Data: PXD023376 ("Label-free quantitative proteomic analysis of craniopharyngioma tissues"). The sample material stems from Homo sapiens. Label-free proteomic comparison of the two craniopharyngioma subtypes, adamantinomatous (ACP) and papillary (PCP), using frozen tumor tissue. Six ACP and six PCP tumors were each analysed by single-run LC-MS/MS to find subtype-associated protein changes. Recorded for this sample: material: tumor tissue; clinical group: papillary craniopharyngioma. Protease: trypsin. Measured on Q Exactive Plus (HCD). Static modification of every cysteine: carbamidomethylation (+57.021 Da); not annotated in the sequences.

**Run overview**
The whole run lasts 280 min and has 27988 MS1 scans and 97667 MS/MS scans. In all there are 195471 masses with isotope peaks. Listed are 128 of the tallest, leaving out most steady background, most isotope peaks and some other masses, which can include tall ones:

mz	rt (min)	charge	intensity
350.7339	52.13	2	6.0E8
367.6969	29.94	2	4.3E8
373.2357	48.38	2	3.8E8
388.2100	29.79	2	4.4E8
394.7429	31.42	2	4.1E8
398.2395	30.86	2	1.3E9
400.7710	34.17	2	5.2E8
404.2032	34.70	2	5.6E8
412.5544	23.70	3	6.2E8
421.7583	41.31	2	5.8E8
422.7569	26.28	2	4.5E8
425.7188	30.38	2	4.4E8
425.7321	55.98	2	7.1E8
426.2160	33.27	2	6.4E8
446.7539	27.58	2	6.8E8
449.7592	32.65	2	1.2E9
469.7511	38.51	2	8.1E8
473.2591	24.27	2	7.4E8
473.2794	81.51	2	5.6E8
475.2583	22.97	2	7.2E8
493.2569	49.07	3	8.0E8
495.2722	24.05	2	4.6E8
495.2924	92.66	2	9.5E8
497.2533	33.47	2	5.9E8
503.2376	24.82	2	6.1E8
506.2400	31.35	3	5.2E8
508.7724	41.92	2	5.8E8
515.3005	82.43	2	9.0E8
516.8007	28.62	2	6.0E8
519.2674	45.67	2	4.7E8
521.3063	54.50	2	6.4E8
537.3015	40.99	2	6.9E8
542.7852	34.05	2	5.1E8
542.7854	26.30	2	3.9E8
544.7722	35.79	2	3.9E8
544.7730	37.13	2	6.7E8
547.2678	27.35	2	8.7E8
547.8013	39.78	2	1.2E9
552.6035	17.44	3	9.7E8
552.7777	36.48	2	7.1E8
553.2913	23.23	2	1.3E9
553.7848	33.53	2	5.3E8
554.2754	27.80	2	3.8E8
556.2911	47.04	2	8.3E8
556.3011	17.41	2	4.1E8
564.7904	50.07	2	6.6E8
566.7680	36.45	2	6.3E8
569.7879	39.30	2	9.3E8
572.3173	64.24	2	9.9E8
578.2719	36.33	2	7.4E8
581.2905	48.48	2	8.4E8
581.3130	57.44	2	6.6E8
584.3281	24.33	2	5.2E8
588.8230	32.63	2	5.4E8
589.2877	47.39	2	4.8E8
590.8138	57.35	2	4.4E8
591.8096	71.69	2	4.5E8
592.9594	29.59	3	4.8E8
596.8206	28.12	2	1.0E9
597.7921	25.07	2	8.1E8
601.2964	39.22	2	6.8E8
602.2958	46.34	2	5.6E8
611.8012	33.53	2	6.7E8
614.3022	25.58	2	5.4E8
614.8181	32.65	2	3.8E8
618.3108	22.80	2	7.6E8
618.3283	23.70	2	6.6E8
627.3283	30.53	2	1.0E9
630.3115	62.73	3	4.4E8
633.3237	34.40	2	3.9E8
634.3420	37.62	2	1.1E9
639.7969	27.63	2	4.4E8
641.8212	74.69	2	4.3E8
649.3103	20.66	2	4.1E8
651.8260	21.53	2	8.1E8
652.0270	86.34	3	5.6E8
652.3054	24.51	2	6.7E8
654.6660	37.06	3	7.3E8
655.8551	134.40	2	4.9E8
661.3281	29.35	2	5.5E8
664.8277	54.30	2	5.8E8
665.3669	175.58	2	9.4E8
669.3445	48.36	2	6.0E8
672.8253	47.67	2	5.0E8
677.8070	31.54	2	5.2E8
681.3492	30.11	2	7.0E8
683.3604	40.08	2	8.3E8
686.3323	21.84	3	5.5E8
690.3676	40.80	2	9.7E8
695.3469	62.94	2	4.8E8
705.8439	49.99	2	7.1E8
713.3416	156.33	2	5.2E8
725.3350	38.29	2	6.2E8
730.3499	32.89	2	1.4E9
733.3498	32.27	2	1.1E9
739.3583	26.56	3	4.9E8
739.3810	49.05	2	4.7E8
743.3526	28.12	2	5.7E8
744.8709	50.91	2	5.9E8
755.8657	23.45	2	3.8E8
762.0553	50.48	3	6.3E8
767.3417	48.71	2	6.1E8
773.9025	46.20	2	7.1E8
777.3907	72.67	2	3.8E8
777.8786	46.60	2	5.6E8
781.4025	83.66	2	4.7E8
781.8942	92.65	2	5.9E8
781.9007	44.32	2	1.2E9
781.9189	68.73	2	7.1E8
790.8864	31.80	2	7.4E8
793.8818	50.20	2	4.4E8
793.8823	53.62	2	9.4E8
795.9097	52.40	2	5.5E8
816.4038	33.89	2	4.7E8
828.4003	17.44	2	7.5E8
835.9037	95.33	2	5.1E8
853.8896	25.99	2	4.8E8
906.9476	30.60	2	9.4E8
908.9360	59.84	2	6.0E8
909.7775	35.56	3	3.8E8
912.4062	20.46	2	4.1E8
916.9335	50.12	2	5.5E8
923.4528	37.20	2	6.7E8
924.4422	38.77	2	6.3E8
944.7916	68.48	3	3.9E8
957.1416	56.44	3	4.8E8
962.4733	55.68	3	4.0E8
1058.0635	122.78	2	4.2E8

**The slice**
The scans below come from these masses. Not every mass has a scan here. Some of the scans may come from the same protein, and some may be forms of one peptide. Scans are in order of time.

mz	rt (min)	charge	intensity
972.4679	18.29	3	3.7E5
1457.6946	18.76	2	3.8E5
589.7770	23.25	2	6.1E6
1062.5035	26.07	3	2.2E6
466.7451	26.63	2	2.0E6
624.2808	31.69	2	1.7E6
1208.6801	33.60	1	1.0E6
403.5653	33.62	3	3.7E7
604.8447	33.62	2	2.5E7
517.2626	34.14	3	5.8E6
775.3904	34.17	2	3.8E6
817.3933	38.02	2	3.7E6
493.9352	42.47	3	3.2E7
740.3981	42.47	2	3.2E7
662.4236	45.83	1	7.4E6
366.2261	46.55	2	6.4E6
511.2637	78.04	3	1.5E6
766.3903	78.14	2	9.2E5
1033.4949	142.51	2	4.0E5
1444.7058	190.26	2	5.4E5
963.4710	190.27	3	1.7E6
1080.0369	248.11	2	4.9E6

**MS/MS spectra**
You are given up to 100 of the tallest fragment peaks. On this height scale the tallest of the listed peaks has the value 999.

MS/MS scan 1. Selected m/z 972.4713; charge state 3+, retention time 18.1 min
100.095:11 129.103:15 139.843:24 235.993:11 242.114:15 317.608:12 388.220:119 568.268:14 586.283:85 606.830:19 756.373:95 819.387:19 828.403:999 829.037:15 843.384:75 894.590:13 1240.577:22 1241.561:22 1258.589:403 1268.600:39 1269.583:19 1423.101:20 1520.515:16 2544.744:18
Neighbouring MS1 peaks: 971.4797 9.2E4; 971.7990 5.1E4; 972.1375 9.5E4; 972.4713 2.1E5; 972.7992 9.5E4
Proposed peptide: no reliable match

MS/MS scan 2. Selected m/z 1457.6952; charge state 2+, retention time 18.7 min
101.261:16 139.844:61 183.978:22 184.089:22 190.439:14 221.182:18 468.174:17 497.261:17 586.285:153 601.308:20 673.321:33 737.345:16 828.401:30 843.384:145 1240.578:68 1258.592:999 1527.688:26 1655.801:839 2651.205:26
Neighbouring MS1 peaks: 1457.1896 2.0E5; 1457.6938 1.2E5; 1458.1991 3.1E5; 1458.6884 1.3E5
Proposed peptide: unassigned

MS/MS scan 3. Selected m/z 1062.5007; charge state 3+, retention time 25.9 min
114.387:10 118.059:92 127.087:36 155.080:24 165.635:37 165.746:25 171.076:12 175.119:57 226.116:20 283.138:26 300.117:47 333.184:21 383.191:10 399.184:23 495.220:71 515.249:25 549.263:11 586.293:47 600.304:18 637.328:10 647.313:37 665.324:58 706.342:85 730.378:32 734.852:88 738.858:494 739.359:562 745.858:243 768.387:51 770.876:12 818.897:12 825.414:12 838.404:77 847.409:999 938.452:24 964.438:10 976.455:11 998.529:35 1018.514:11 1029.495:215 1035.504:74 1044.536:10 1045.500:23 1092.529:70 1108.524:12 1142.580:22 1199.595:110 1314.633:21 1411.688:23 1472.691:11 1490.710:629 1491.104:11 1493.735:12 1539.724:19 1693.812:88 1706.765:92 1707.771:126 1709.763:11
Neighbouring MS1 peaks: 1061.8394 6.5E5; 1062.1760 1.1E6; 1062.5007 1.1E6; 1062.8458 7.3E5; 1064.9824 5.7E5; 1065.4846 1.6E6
Proposed peptide: not identified

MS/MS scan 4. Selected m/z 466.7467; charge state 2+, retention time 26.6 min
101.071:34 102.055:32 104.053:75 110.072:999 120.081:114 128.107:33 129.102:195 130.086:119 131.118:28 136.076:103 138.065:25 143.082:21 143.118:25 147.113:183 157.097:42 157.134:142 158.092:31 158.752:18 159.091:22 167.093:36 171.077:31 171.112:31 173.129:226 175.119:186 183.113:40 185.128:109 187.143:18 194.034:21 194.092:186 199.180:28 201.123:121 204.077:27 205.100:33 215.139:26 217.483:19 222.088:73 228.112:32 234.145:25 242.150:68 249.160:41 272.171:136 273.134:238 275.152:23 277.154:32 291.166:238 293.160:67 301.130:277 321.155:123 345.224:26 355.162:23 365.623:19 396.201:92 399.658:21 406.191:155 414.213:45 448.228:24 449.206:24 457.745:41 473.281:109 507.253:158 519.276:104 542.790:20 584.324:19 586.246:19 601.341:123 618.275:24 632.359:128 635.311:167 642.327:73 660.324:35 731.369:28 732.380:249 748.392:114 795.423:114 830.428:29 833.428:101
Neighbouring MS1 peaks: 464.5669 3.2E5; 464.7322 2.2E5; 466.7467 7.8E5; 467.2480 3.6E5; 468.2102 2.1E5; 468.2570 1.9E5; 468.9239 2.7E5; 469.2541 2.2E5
Proposed peptide: HYILN[Deamidated]GSK
Conf.: high
Lower-ranked matches: none close
Fragment ions:
110.07,Imm-H
301.13,b2
273.13,a2
291.17,y3
129.10,y1-18
147.11,y1
406.19,y4
632.36,y6
130.09,y1-17
795.42,y7
519.28,y5
136.08,Imm-Y
396.20,b3-18
642.33,b5
414.21,b3
249.16,internal-YI-28
277.15,internal-YI
234.15,y2

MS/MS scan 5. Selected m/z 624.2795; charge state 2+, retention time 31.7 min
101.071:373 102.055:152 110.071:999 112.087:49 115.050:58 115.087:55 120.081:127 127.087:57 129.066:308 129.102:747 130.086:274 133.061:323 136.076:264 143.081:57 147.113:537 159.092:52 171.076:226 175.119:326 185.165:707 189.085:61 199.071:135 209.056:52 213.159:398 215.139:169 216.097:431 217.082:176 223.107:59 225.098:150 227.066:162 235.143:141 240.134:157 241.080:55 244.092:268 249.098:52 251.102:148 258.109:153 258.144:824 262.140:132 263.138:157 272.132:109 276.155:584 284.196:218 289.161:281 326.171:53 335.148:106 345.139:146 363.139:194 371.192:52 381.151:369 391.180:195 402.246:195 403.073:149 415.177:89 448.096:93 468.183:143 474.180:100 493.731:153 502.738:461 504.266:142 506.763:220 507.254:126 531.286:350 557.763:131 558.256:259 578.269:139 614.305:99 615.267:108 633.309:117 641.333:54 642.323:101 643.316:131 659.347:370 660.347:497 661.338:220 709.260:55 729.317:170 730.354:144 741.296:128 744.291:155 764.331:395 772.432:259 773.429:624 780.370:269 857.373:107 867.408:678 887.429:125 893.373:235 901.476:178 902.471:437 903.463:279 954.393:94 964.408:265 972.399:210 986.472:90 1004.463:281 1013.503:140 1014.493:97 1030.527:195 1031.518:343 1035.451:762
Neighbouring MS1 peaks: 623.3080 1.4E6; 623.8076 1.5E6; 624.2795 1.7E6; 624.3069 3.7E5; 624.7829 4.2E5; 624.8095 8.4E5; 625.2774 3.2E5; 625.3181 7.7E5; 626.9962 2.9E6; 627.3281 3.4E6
Proposed peptide: DQHSFELDEK
Conf.: high
Lower-ranked matches: none close
Fragment ions:
110.07,Imm-H
258.14,y2-18
129.10,y1-18
867.41,y7
276.16,y2
147.11,y1
502.74,y8^2
216.10,a2
101.07,Imm-Q
381.15,b3
1004.46,y8
130.09,y1-17
780.37,y6
244.09,b2
558.26,y9-17^2
972.40,b8
391.18,y3
363.14,b3-18
227.07,b2-17
744.29,b6
493.73,y8-18^2
102.06,Imm-E
468.18,b4
504.27,y4
557.76,y9-18^2
120.08,Imm-F
633.31,y5
615.27,parent-18^2
857.37,b7
954.39,b8-18

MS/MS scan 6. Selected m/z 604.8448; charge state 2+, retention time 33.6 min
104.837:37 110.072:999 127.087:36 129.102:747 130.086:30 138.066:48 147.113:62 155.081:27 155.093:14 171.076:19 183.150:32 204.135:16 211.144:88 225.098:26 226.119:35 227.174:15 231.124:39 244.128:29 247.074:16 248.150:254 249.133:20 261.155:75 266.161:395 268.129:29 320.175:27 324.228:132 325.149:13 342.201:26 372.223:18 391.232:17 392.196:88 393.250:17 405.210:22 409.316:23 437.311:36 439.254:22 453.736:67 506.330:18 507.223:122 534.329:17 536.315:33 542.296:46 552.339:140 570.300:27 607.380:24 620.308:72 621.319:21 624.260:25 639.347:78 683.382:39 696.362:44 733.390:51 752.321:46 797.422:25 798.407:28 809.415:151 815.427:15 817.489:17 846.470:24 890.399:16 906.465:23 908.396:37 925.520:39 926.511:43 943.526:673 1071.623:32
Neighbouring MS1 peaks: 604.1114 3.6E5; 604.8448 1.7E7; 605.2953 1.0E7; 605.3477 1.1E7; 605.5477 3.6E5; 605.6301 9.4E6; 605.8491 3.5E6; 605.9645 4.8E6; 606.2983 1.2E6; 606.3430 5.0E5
Proposed peptide: HKPLLIDMNK
Conf.: high
Lower-ranked matches: none close
Fragment ions:
110.07,Imm-H
129.10,y1-18
943.53,y8
266.16,b2
248.15,b2-18
552.34,internal-PLLID
324.23,internal-PLL
507.22,y4
211.14,internal-PL
392.20,y3
261.16,y2
620.31,y5
147.11,y1
733.39,y6
925.52,y8-18
683.38,internal-PLLIDM
437.31,internal-PLLI
536.32,y9^2
1071.62,y9
183.15,internal-PL-28
130.09,y1-17
244.13,y2-17
342.20,internal-LID
846.47,y7
249.13,b2-17
817.49,b7
247.07,internal-DM
227.17,internal-LL

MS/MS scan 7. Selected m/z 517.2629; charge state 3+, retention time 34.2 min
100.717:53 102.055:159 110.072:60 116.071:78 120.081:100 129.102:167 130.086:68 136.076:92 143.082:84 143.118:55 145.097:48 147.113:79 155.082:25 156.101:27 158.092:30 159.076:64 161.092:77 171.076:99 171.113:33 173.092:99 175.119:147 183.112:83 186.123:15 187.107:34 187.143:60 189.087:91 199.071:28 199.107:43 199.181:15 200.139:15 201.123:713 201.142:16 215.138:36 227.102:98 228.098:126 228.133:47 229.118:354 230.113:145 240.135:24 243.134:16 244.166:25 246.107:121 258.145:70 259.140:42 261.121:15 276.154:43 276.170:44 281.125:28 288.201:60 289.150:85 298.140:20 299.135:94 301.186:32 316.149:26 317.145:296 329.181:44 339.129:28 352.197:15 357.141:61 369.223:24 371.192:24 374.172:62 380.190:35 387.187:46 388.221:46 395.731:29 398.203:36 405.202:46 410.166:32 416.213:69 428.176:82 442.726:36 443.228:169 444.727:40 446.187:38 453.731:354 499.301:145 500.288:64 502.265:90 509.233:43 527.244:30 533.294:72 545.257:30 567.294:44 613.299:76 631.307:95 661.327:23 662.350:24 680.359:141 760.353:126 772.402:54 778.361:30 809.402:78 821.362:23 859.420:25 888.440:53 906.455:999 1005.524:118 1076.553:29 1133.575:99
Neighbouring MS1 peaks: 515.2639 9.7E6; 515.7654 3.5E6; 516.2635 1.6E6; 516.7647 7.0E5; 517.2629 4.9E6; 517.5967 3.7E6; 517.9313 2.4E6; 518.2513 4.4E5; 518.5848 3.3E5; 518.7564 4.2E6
Proposed peptide: VESTGAVPEFKEEK
Conf.: high
Lower-ranked matches: none close
Fragment ions:
906.46,y7
201.12,a2
453.73,y7^2
229.12,b2
317.15,internal-STGA
129.10,y1-18
102.06,Imm-E
230.11,internal-TGA
680.36,y5
760.35,internal-PEFKEE
228.10,internal-STG-18
246.11,internal-STG
1005.52,y8
120.08,Imm-F
171.08,internal-ST-18
1133.58,y10
227.10,internal-PE
631.31,internal-PEFKE
189.09,internal-ST
502.27,internal-PEFK
147.11,y1
809.40,y6
161.09,internal-ST-28
533.29,y4
258.15,y2-18
130.09,y1-17
159.08,internal-TG
374.17,internal-PEF
143.12,internal-AV-28
888.44,y7-18
228.13,internal-GAV
387.19,y3-18
405.20,y3
567.29,y10^2
276.17,internal-FK
329.18,internal-TGAV
199.11,internal-PE-28
276.15,y2
444.73,y7-18^2
171.11,internal-AV
545.26,b6
527.24,b6-18
1076.55,y9
316.15,b3
662.35,y5-18
661.33,y12^2
298.14,b3-18

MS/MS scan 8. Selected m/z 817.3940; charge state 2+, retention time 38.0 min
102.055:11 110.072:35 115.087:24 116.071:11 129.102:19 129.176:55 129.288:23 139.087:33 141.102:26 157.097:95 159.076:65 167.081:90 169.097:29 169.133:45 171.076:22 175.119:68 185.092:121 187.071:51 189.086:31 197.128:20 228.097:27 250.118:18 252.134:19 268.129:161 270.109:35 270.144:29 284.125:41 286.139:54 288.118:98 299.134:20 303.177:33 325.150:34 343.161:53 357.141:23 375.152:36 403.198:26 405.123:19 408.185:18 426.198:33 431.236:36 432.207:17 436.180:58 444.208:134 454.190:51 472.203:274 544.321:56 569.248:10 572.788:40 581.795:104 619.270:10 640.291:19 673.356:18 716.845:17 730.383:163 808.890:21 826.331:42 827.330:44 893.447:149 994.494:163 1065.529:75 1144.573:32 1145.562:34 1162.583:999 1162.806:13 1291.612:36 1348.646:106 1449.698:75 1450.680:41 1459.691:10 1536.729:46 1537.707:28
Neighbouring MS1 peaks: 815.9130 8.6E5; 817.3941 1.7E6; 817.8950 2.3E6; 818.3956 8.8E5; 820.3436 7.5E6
Proposed peptide: PSTGEPATYGELQQR
Conf.: high
Lower-ranked matches: none close
Fragment ions:
1162.58,y10
472.20,b5
994.49,y8
730.38,y6
268.13,b3-18
893.45,y7
444.21,a5
185.09,b2
1348.65,y12
581.80,y10^2
288.12,internal-TGE
157.10,a2
167.08,b2-18
1065.53,y9
1449.70,y13
175.12,y1
159.08,internal-TG
544.32,y4
286.14,b3
343.16,b4
187.07,internal-GE
454.19,b5-18
1536.73,y14
284.13,internal-GEP
572.79,y10-18^2
431.24,y3
375.15,internal-STGE
270.11,internal-TGE-18
325.15,b4-18
1145.56,y10-17
303.18,y2
1144.57,y10-18
189.09,internal-ST
270.14,internal-PAT
169.10,internal-PA
141.10,internal-PA-28
171.08,internal-ST-18
252.13,internal-PAT-18
640.29,b7
673.36,y5
716.85,y13-17^2
102.06,Imm-E
619.27,internal-PATYGE

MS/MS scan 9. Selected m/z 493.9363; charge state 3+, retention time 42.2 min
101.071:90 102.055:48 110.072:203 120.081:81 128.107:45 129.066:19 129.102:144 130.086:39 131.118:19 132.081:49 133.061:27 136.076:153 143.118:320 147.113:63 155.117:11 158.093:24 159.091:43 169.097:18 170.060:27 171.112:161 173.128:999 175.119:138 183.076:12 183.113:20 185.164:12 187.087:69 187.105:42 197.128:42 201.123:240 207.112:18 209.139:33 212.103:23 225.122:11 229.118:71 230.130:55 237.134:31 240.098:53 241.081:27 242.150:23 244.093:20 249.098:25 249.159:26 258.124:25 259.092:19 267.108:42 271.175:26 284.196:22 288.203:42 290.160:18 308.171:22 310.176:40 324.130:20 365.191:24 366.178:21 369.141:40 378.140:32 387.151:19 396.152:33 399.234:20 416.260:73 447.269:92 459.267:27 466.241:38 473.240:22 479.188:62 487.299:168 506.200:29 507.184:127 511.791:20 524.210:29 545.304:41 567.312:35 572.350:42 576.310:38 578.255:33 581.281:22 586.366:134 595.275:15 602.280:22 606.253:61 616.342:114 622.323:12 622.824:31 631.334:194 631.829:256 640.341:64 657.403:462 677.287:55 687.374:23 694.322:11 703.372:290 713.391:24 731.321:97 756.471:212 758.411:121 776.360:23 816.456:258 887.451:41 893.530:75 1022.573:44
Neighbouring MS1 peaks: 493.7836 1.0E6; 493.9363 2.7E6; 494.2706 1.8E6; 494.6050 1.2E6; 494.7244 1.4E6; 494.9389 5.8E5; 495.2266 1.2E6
Proposed peptide: SLQEEHVAVAQLR
Conf.: high
Lower-ranked matches: none close
Fragment ions:
173.13,a2
657.40,y6
143.12,internal-VA-28
631.83,y11-17^2
201.12,b2
756.47,y7
110.07,Imm-H
631.33,y11-18^2
487.30,y4
171.11,internal-VA
175.12,y1
586.37,y5
447.27,y8^2
101.07,Imm-Q
893.53,y8
416.26,y3
640.34,y11^2
102.06,Imm-E
1022.57,y9
267.11,internal-EH
288.20,y2
369.14,internal-QEE-18
576.31,y10^2
567.31,y10-18^2
209.14,internal-HV-28
396.15,internal-EEH
378.14,internal-EEH-18
237.13,internal-HV
524.21,internal-QEEH
241.08,internal-EE-18
271.18,y2-17
249.10,internal-EH-18
158.09,y1-17
242.15,internal-LQ
308.17,internal-HVA
366.18,internal-EHV
183.11,b2-18
399.23,y3-17
511.79,y9^2
259.09,internal-EE
387.15,internal-QEE

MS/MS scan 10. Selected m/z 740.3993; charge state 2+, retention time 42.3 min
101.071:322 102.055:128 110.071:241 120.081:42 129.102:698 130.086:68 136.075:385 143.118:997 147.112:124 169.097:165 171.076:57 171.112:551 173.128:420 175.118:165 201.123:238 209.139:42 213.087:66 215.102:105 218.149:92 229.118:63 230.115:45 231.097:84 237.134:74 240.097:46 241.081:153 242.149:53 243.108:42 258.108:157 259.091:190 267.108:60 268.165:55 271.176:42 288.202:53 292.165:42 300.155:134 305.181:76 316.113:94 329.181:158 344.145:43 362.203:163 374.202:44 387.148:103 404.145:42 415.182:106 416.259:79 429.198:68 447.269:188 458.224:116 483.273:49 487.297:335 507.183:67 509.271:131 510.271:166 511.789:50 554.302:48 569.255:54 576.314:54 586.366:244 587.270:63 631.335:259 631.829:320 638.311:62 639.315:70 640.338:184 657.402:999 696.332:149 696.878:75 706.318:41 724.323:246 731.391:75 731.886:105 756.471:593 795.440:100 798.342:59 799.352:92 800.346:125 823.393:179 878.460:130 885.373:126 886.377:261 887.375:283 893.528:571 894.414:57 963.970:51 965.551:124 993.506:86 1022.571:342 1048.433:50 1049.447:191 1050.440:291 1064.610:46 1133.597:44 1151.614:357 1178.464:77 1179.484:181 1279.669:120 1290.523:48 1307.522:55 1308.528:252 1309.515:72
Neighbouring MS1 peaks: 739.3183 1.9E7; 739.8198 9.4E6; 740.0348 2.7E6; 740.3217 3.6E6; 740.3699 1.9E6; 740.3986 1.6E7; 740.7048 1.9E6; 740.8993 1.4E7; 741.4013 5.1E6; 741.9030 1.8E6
Same neutral mass as scan 9, in a different charge state and at about the same time. Recurring here: that scan's y6, y7, y8, y8^2, y9, y9^2, y10^2 and y11^2.
Proposed peptide: SLQEEHVAVAQLR
Conf.: high
Lower-ranked matches: none close
Fragment ions:
657.40,y6
143.12,internal-VA-28
756.47,y7
893.53,y8
171.11,internal-VA
173.13,a2
1151.61,y10
1022.57,y9
487.30,y4
101.07,Imm-Q
631.83,y11-17^2
631.34,y11-18^2
724.32,b6
586.37,y5
110.07,Imm-H
201.12,b2
259.09,internal-EE
447.27,y8^2
640.34,y11^2
823.39,b7
175.12,y1
329.18,b3
258.11,internal-QE
241.08,internal-EE-18
696.33,a6
102.06,Imm-E
1279.67,y11
458.22,b4
731.89,parent-17^2
387.15,internal-QEE
993.51,b9
231.10,internal-EE-28
416.26,y3
731.39,parent-18^2
696.88,y12^2
237.13,internal-HV
587.27,b5
267.11,internal-EH
576.31,y10^2
569.26,b5-18
242.15,internal-LQ
288.20,y2
511.79,y9^2
240.10,internal-QE-18
230.12,internal-QE-28
1133.60,y10-18
209.14,internal-HV-28
271.18,y2-17
706.32,b6-18

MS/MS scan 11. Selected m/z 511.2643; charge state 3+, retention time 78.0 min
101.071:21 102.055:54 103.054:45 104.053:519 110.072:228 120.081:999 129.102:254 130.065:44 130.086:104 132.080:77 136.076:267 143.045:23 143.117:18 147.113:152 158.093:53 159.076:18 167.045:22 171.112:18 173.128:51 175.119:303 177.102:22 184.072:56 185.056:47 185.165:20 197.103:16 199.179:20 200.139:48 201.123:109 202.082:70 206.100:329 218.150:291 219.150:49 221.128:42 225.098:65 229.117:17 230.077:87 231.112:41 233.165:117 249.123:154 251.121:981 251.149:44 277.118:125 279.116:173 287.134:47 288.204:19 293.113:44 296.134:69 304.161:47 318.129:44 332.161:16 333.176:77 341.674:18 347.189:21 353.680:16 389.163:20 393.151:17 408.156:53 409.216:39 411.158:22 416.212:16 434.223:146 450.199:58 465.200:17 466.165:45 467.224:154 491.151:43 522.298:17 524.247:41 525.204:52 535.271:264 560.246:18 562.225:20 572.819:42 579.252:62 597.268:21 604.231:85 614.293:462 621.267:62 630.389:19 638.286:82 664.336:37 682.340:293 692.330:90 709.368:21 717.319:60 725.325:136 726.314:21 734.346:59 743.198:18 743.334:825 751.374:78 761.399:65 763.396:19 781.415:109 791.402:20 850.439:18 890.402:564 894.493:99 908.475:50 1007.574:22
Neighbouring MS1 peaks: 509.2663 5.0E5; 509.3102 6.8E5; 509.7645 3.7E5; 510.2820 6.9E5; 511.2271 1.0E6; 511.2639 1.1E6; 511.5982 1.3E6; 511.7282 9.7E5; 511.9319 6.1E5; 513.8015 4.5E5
Proposed peptide: NDASHLLVFTTDAK
Conf.: high
Lower-ranked matches: none close
Fragment ions:
120.08,Imm-F
682.34,y6
218.15,y2
535.27,y5
129.10,y1-18
110.07,Imm-H
147.11,y1
434.22,y4
201.12,y2-17
781.42,y7
130.09,y1-17
894.49,y8
230.08,b2
638.29,b6
751.37,b7
333.18,y3
202.08,a2
296.13,internal-ASH
621.27,b6-17
734.35,b7-17
525.20,b5
200.14,y2-18
318.13,internal-TTD
572.82,y10^2
409.22,internal-ASHL
1007.57,y9
709.37,y13^2
389.16,internal-TTDA
763.40,y7-18
341.67,y6^2
850.44,b8
465.20,internal-FTTD
416.21,y4-18
Looks chimeric with: MFEFYER/2 at m/z 511.23, with y1 175.12, b2 279.12, y2 304.16, b3 408.16, y3 467.22, y4 614.29, y5 743.33, y6 890.40

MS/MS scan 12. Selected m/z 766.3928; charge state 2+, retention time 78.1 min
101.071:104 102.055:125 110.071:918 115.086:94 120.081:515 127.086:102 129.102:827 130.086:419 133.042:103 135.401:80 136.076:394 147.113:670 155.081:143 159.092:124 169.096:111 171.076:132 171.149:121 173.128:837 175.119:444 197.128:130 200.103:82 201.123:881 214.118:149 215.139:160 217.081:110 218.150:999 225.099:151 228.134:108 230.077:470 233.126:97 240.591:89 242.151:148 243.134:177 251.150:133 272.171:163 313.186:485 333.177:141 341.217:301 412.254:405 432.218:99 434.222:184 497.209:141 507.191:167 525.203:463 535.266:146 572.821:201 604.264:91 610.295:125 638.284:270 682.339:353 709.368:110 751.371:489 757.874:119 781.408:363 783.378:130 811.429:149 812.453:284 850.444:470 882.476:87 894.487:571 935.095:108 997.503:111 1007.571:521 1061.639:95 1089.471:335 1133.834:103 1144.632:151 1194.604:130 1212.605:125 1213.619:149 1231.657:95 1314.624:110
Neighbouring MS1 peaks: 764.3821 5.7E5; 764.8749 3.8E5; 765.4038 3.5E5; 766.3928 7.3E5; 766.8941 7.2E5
Same neutral mass as scan 11, in a different charge state and at about the same time. Recurring here: scan 11's y4, y5, y6, y7, y8, y9, y10^2 and y13^2.
Proposed peptide: NDASHLLVFTTDAK
Conf.: high
Lower-ranked matches: none close
Fragment ions:
218.15,y2
110.07,Imm-H
201.12,y2-17
129.10,y1-18
147.11,y1
894.49,y8
1007.57,y9
120.08,Imm-F
751.37,b7
230.08,b2
850.44,b8
525.20,b5
130.09,y1-17
781.41,y7
682.34,y6
638.28,b6
572.82,y10^2
434.22,y4
507.19,b5-18
1144.63,y10
225.10,internal-SH
535.27,y5
333.18,y3
497.21,a5
251.15,internal-HL
610.30,a6
757.87,parent-17^2
997.50,b9
1314.62,b12
217.08,internal-TD
709.37,y13^2
1231.66,y11

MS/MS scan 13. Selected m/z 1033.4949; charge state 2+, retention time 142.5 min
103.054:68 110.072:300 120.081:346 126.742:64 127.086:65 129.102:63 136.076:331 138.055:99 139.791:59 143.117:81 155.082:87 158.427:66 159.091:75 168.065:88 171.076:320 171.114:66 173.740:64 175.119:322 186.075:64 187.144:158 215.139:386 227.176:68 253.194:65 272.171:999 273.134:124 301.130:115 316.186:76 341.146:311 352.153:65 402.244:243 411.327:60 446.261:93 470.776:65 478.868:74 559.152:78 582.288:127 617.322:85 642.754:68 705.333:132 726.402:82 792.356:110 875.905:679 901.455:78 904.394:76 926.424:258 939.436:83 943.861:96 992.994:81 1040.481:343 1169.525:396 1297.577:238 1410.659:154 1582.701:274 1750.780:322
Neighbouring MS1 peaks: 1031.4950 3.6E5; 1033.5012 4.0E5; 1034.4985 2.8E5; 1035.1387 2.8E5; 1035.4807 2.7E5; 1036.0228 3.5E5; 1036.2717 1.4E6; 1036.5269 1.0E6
Proposed peptide: TLTPAGDLQETFSGMDQVR
Conf.: high
Lower-ranked matches: none close
Fragment ions:
875.91,y16^2
1169.53,y10
215.14,b2
120.08,Imm-F
1040.48,y9
1750.78,y16
175.12,y1
341.15,internal-PAGD
1582.70,y14
926.42,y17^2
402.24,y3
1297.58,y11
187.14,a2
1410.66,y12
705.33,y6
582.29,internal-PAGDLQ
792.36,y7
939.44,y8
316.19,b3

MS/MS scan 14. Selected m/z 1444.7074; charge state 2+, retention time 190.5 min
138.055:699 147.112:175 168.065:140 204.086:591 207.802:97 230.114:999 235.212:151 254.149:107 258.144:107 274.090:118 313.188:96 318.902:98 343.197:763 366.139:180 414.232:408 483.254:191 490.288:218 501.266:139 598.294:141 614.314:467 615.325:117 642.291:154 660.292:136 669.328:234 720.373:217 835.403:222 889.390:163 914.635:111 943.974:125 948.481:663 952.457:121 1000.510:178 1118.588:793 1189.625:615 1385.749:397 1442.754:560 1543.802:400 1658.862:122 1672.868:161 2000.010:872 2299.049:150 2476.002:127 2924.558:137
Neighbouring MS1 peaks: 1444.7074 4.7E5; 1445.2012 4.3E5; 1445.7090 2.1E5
Proposed peptide: TQLASWSDPTEETGPVAGILDTETLEK
Conf.: high
Lower-ranked matches: none close
Fragment ions:
230.11,b2
2000.01,y19
1118.59,y10
343.20,b3
948.48,y8
1189.63,y11
1442.75,y14
414.23,b4
1543.80,y15
1385.75,y13
669.33,b6-18
835.40,y7
490.29,y4
720.37,y6
483.25,b5-18
1000.51,y19^2
147.11,y1
889.39,b8
1672.87,y16
501.27,b5
258.14,y2-18
254.15,internal-GPV
313.19,internal-QLA

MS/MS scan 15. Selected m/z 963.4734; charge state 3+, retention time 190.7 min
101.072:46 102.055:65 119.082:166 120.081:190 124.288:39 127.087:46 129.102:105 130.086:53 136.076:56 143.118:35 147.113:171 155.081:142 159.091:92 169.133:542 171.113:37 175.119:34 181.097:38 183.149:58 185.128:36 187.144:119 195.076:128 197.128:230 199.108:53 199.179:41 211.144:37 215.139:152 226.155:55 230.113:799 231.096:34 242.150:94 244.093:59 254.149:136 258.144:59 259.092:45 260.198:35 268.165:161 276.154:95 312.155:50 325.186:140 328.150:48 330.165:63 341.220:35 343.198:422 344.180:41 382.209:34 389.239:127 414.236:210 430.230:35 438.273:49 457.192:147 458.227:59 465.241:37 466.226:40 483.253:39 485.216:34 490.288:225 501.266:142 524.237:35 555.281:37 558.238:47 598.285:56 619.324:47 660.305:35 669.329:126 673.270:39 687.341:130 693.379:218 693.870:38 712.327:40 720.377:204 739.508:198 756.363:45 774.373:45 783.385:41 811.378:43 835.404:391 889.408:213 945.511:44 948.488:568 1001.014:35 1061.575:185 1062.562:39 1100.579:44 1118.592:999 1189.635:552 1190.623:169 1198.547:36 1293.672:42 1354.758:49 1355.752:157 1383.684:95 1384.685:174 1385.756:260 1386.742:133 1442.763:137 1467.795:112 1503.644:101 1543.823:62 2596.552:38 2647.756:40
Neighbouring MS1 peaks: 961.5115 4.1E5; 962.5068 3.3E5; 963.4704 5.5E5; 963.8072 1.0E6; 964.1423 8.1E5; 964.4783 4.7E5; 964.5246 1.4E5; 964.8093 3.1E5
Same neutral mass as scan 14, in a different charge state and at about the same time. Shared peaks include scan 14's y6, y7, y8, y10, y11, y13, y14 and y15.
Proposed peptide: TQLASWSDPTEETGPVAGILDTETLEK
Conf.: high
Lower-ranked matches: none close
Fragment ions:
1118.59,y10
230.11,b2
948.49,y8
1189.64,y11
169.13,internal-PV-28
343.20,b3
835.40,y7
1385.76,y13
197.13,internal-PV
490.29,y4
693.38,y13^2
889.41,b8
414.24,b4
720.38,y6
1061.58,y9
147.11,y1
268.17,internal-PVA
215.14,internal-TL
457.19,internal-PTEE
501.27,b5
155.08,internal-GP
325.19,b3-18
1442.76,y14
254.15,internal-GPV
687.34,b6
389.24,y3
669.33,b6-18
187.14,internal-TL-28
129.10,y1-18
1503.64,b14
276.15,y2
242.15,internal-QL
159.09,Imm-W
102.06,Imm-E
330.17,internal-LDT
1543.82,y15
258.14,y2-18
130.09,y1-17
199.11,internal-PT
312.16,internal-LDT-18
438.27,internal-PVAGI
328.15,internal-PTE
619.32,y5
558.24,internal-PTEET
127.09,internal-GP-28
101.07,Imm-Q
756.36,b7-18
259.09,internal-EE
774.37,b7
1100.58,y10-18
344.18,internal-ETL
466.23,y8-17^2
483.25,b5-18
181.10,internal-PT-18
171.11,internal-VA
1198.55,b11-18
185.13,internal-LA
341.22,internal-VAGI
143.12,internal-VA-28
231.10,internal-TE

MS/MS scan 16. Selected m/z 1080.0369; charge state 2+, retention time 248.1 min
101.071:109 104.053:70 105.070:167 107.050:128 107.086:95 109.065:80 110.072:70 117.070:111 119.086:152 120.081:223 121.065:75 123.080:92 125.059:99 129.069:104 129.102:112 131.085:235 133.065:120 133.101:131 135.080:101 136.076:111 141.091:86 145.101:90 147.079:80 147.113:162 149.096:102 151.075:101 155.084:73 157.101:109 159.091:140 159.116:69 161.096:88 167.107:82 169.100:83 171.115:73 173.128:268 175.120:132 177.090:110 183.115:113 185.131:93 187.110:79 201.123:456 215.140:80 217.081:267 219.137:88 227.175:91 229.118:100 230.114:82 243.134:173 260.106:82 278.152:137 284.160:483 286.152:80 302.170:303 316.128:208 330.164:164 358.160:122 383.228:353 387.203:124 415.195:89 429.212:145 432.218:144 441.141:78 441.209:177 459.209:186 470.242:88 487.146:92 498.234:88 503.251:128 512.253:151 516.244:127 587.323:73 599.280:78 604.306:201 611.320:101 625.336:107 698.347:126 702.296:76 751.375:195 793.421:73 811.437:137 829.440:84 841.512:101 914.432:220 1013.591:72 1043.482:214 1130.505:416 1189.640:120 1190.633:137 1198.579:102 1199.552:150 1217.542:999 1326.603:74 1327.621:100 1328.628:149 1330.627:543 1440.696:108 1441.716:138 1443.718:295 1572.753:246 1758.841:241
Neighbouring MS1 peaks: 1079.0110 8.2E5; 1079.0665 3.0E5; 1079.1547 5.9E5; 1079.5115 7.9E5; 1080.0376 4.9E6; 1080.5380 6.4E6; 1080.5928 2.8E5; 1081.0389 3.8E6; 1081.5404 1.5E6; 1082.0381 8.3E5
Proposed peptide: TVTVWELISSEYFTAEQR
Conf.: high
Lower-ranked matches: none close
Fragment ions:
1217.54,y10
1330.63,y11
284.16,b3-18
201.12,b2
1130.51,y9
383.23,b4-18
302.17,b3
1443.72,y12
173.13,a2
217.08,internal-SE
1572.75,y13
1758.84,y14
120.08,Imm-F
914.43,y7
1043.48,y8
316.13,internal-WE
604.31,y5
751.38,y6
243.13,internal-EL
1199.55,y10-18
429.21,internal-WEL
432.22,y3
159.09,Imm-W
811.44,b7-18
175.12,y1
503.25,y4
516.24,internal-TVWE
698.35,b6-18
387.20,internal-TVW
183.12,b2-18
136.08,Imm-Y
101.07,Imm-Q
227.18,internal-LI
415.20,y3-17
829.44,b7
286.15,y2-17
215.14,internal-EL-28
587.32,b5

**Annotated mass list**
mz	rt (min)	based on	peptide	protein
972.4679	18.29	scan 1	unlabelled	-
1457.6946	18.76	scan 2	unlabelled	-
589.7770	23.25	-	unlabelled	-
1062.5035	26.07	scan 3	unlabelled	-
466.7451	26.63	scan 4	HYILN[Deamidated]GSK	ACAD9 (or a close relative)
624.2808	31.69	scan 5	DQHSFELDEK	ATL3
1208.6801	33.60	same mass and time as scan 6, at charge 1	HKPLLIDMNK	PLEC
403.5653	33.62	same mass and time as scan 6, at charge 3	HKPLLIDMNK	PLEC
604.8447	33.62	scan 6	HKPLLIDMNK	PLEC
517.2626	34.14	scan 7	VESTGAVPEFKEEK	HSDL2
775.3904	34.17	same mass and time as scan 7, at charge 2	VESTGAVPEFKEEK	HSDL2
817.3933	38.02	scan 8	PSTGEPATYGELQQR	PLEC
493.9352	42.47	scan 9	SLQEEHVAVAQLR	PLEC
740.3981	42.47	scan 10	SLQEEHVAVAQLR	PLEC
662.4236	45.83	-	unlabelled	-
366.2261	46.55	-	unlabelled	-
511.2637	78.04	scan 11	NDASHLLVFTTDAK	ITGB3
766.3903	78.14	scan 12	NDASHLLVFTTDAK	ITGB3
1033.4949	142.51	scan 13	TLTPAGDLQETFSGMDQVR	PITRM1
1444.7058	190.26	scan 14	TQLASWSDPTEETGPVAGILDTETLEK	PLEC
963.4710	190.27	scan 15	TQLASWSDPTEETGPVAGILDTETLEK	PLEC
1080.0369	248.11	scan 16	TVTVWELISSEYFTAEQR	PLEC

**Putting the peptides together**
- Scans 6, 8, 9, 10, 14, 15 and 16: 5 peptides of Plectin (PLEC, Q15149). These scans cover residues 337-346, 1732-1744, 3321-3335, 3387-3404 and 4402-4428 of its 4684 residues.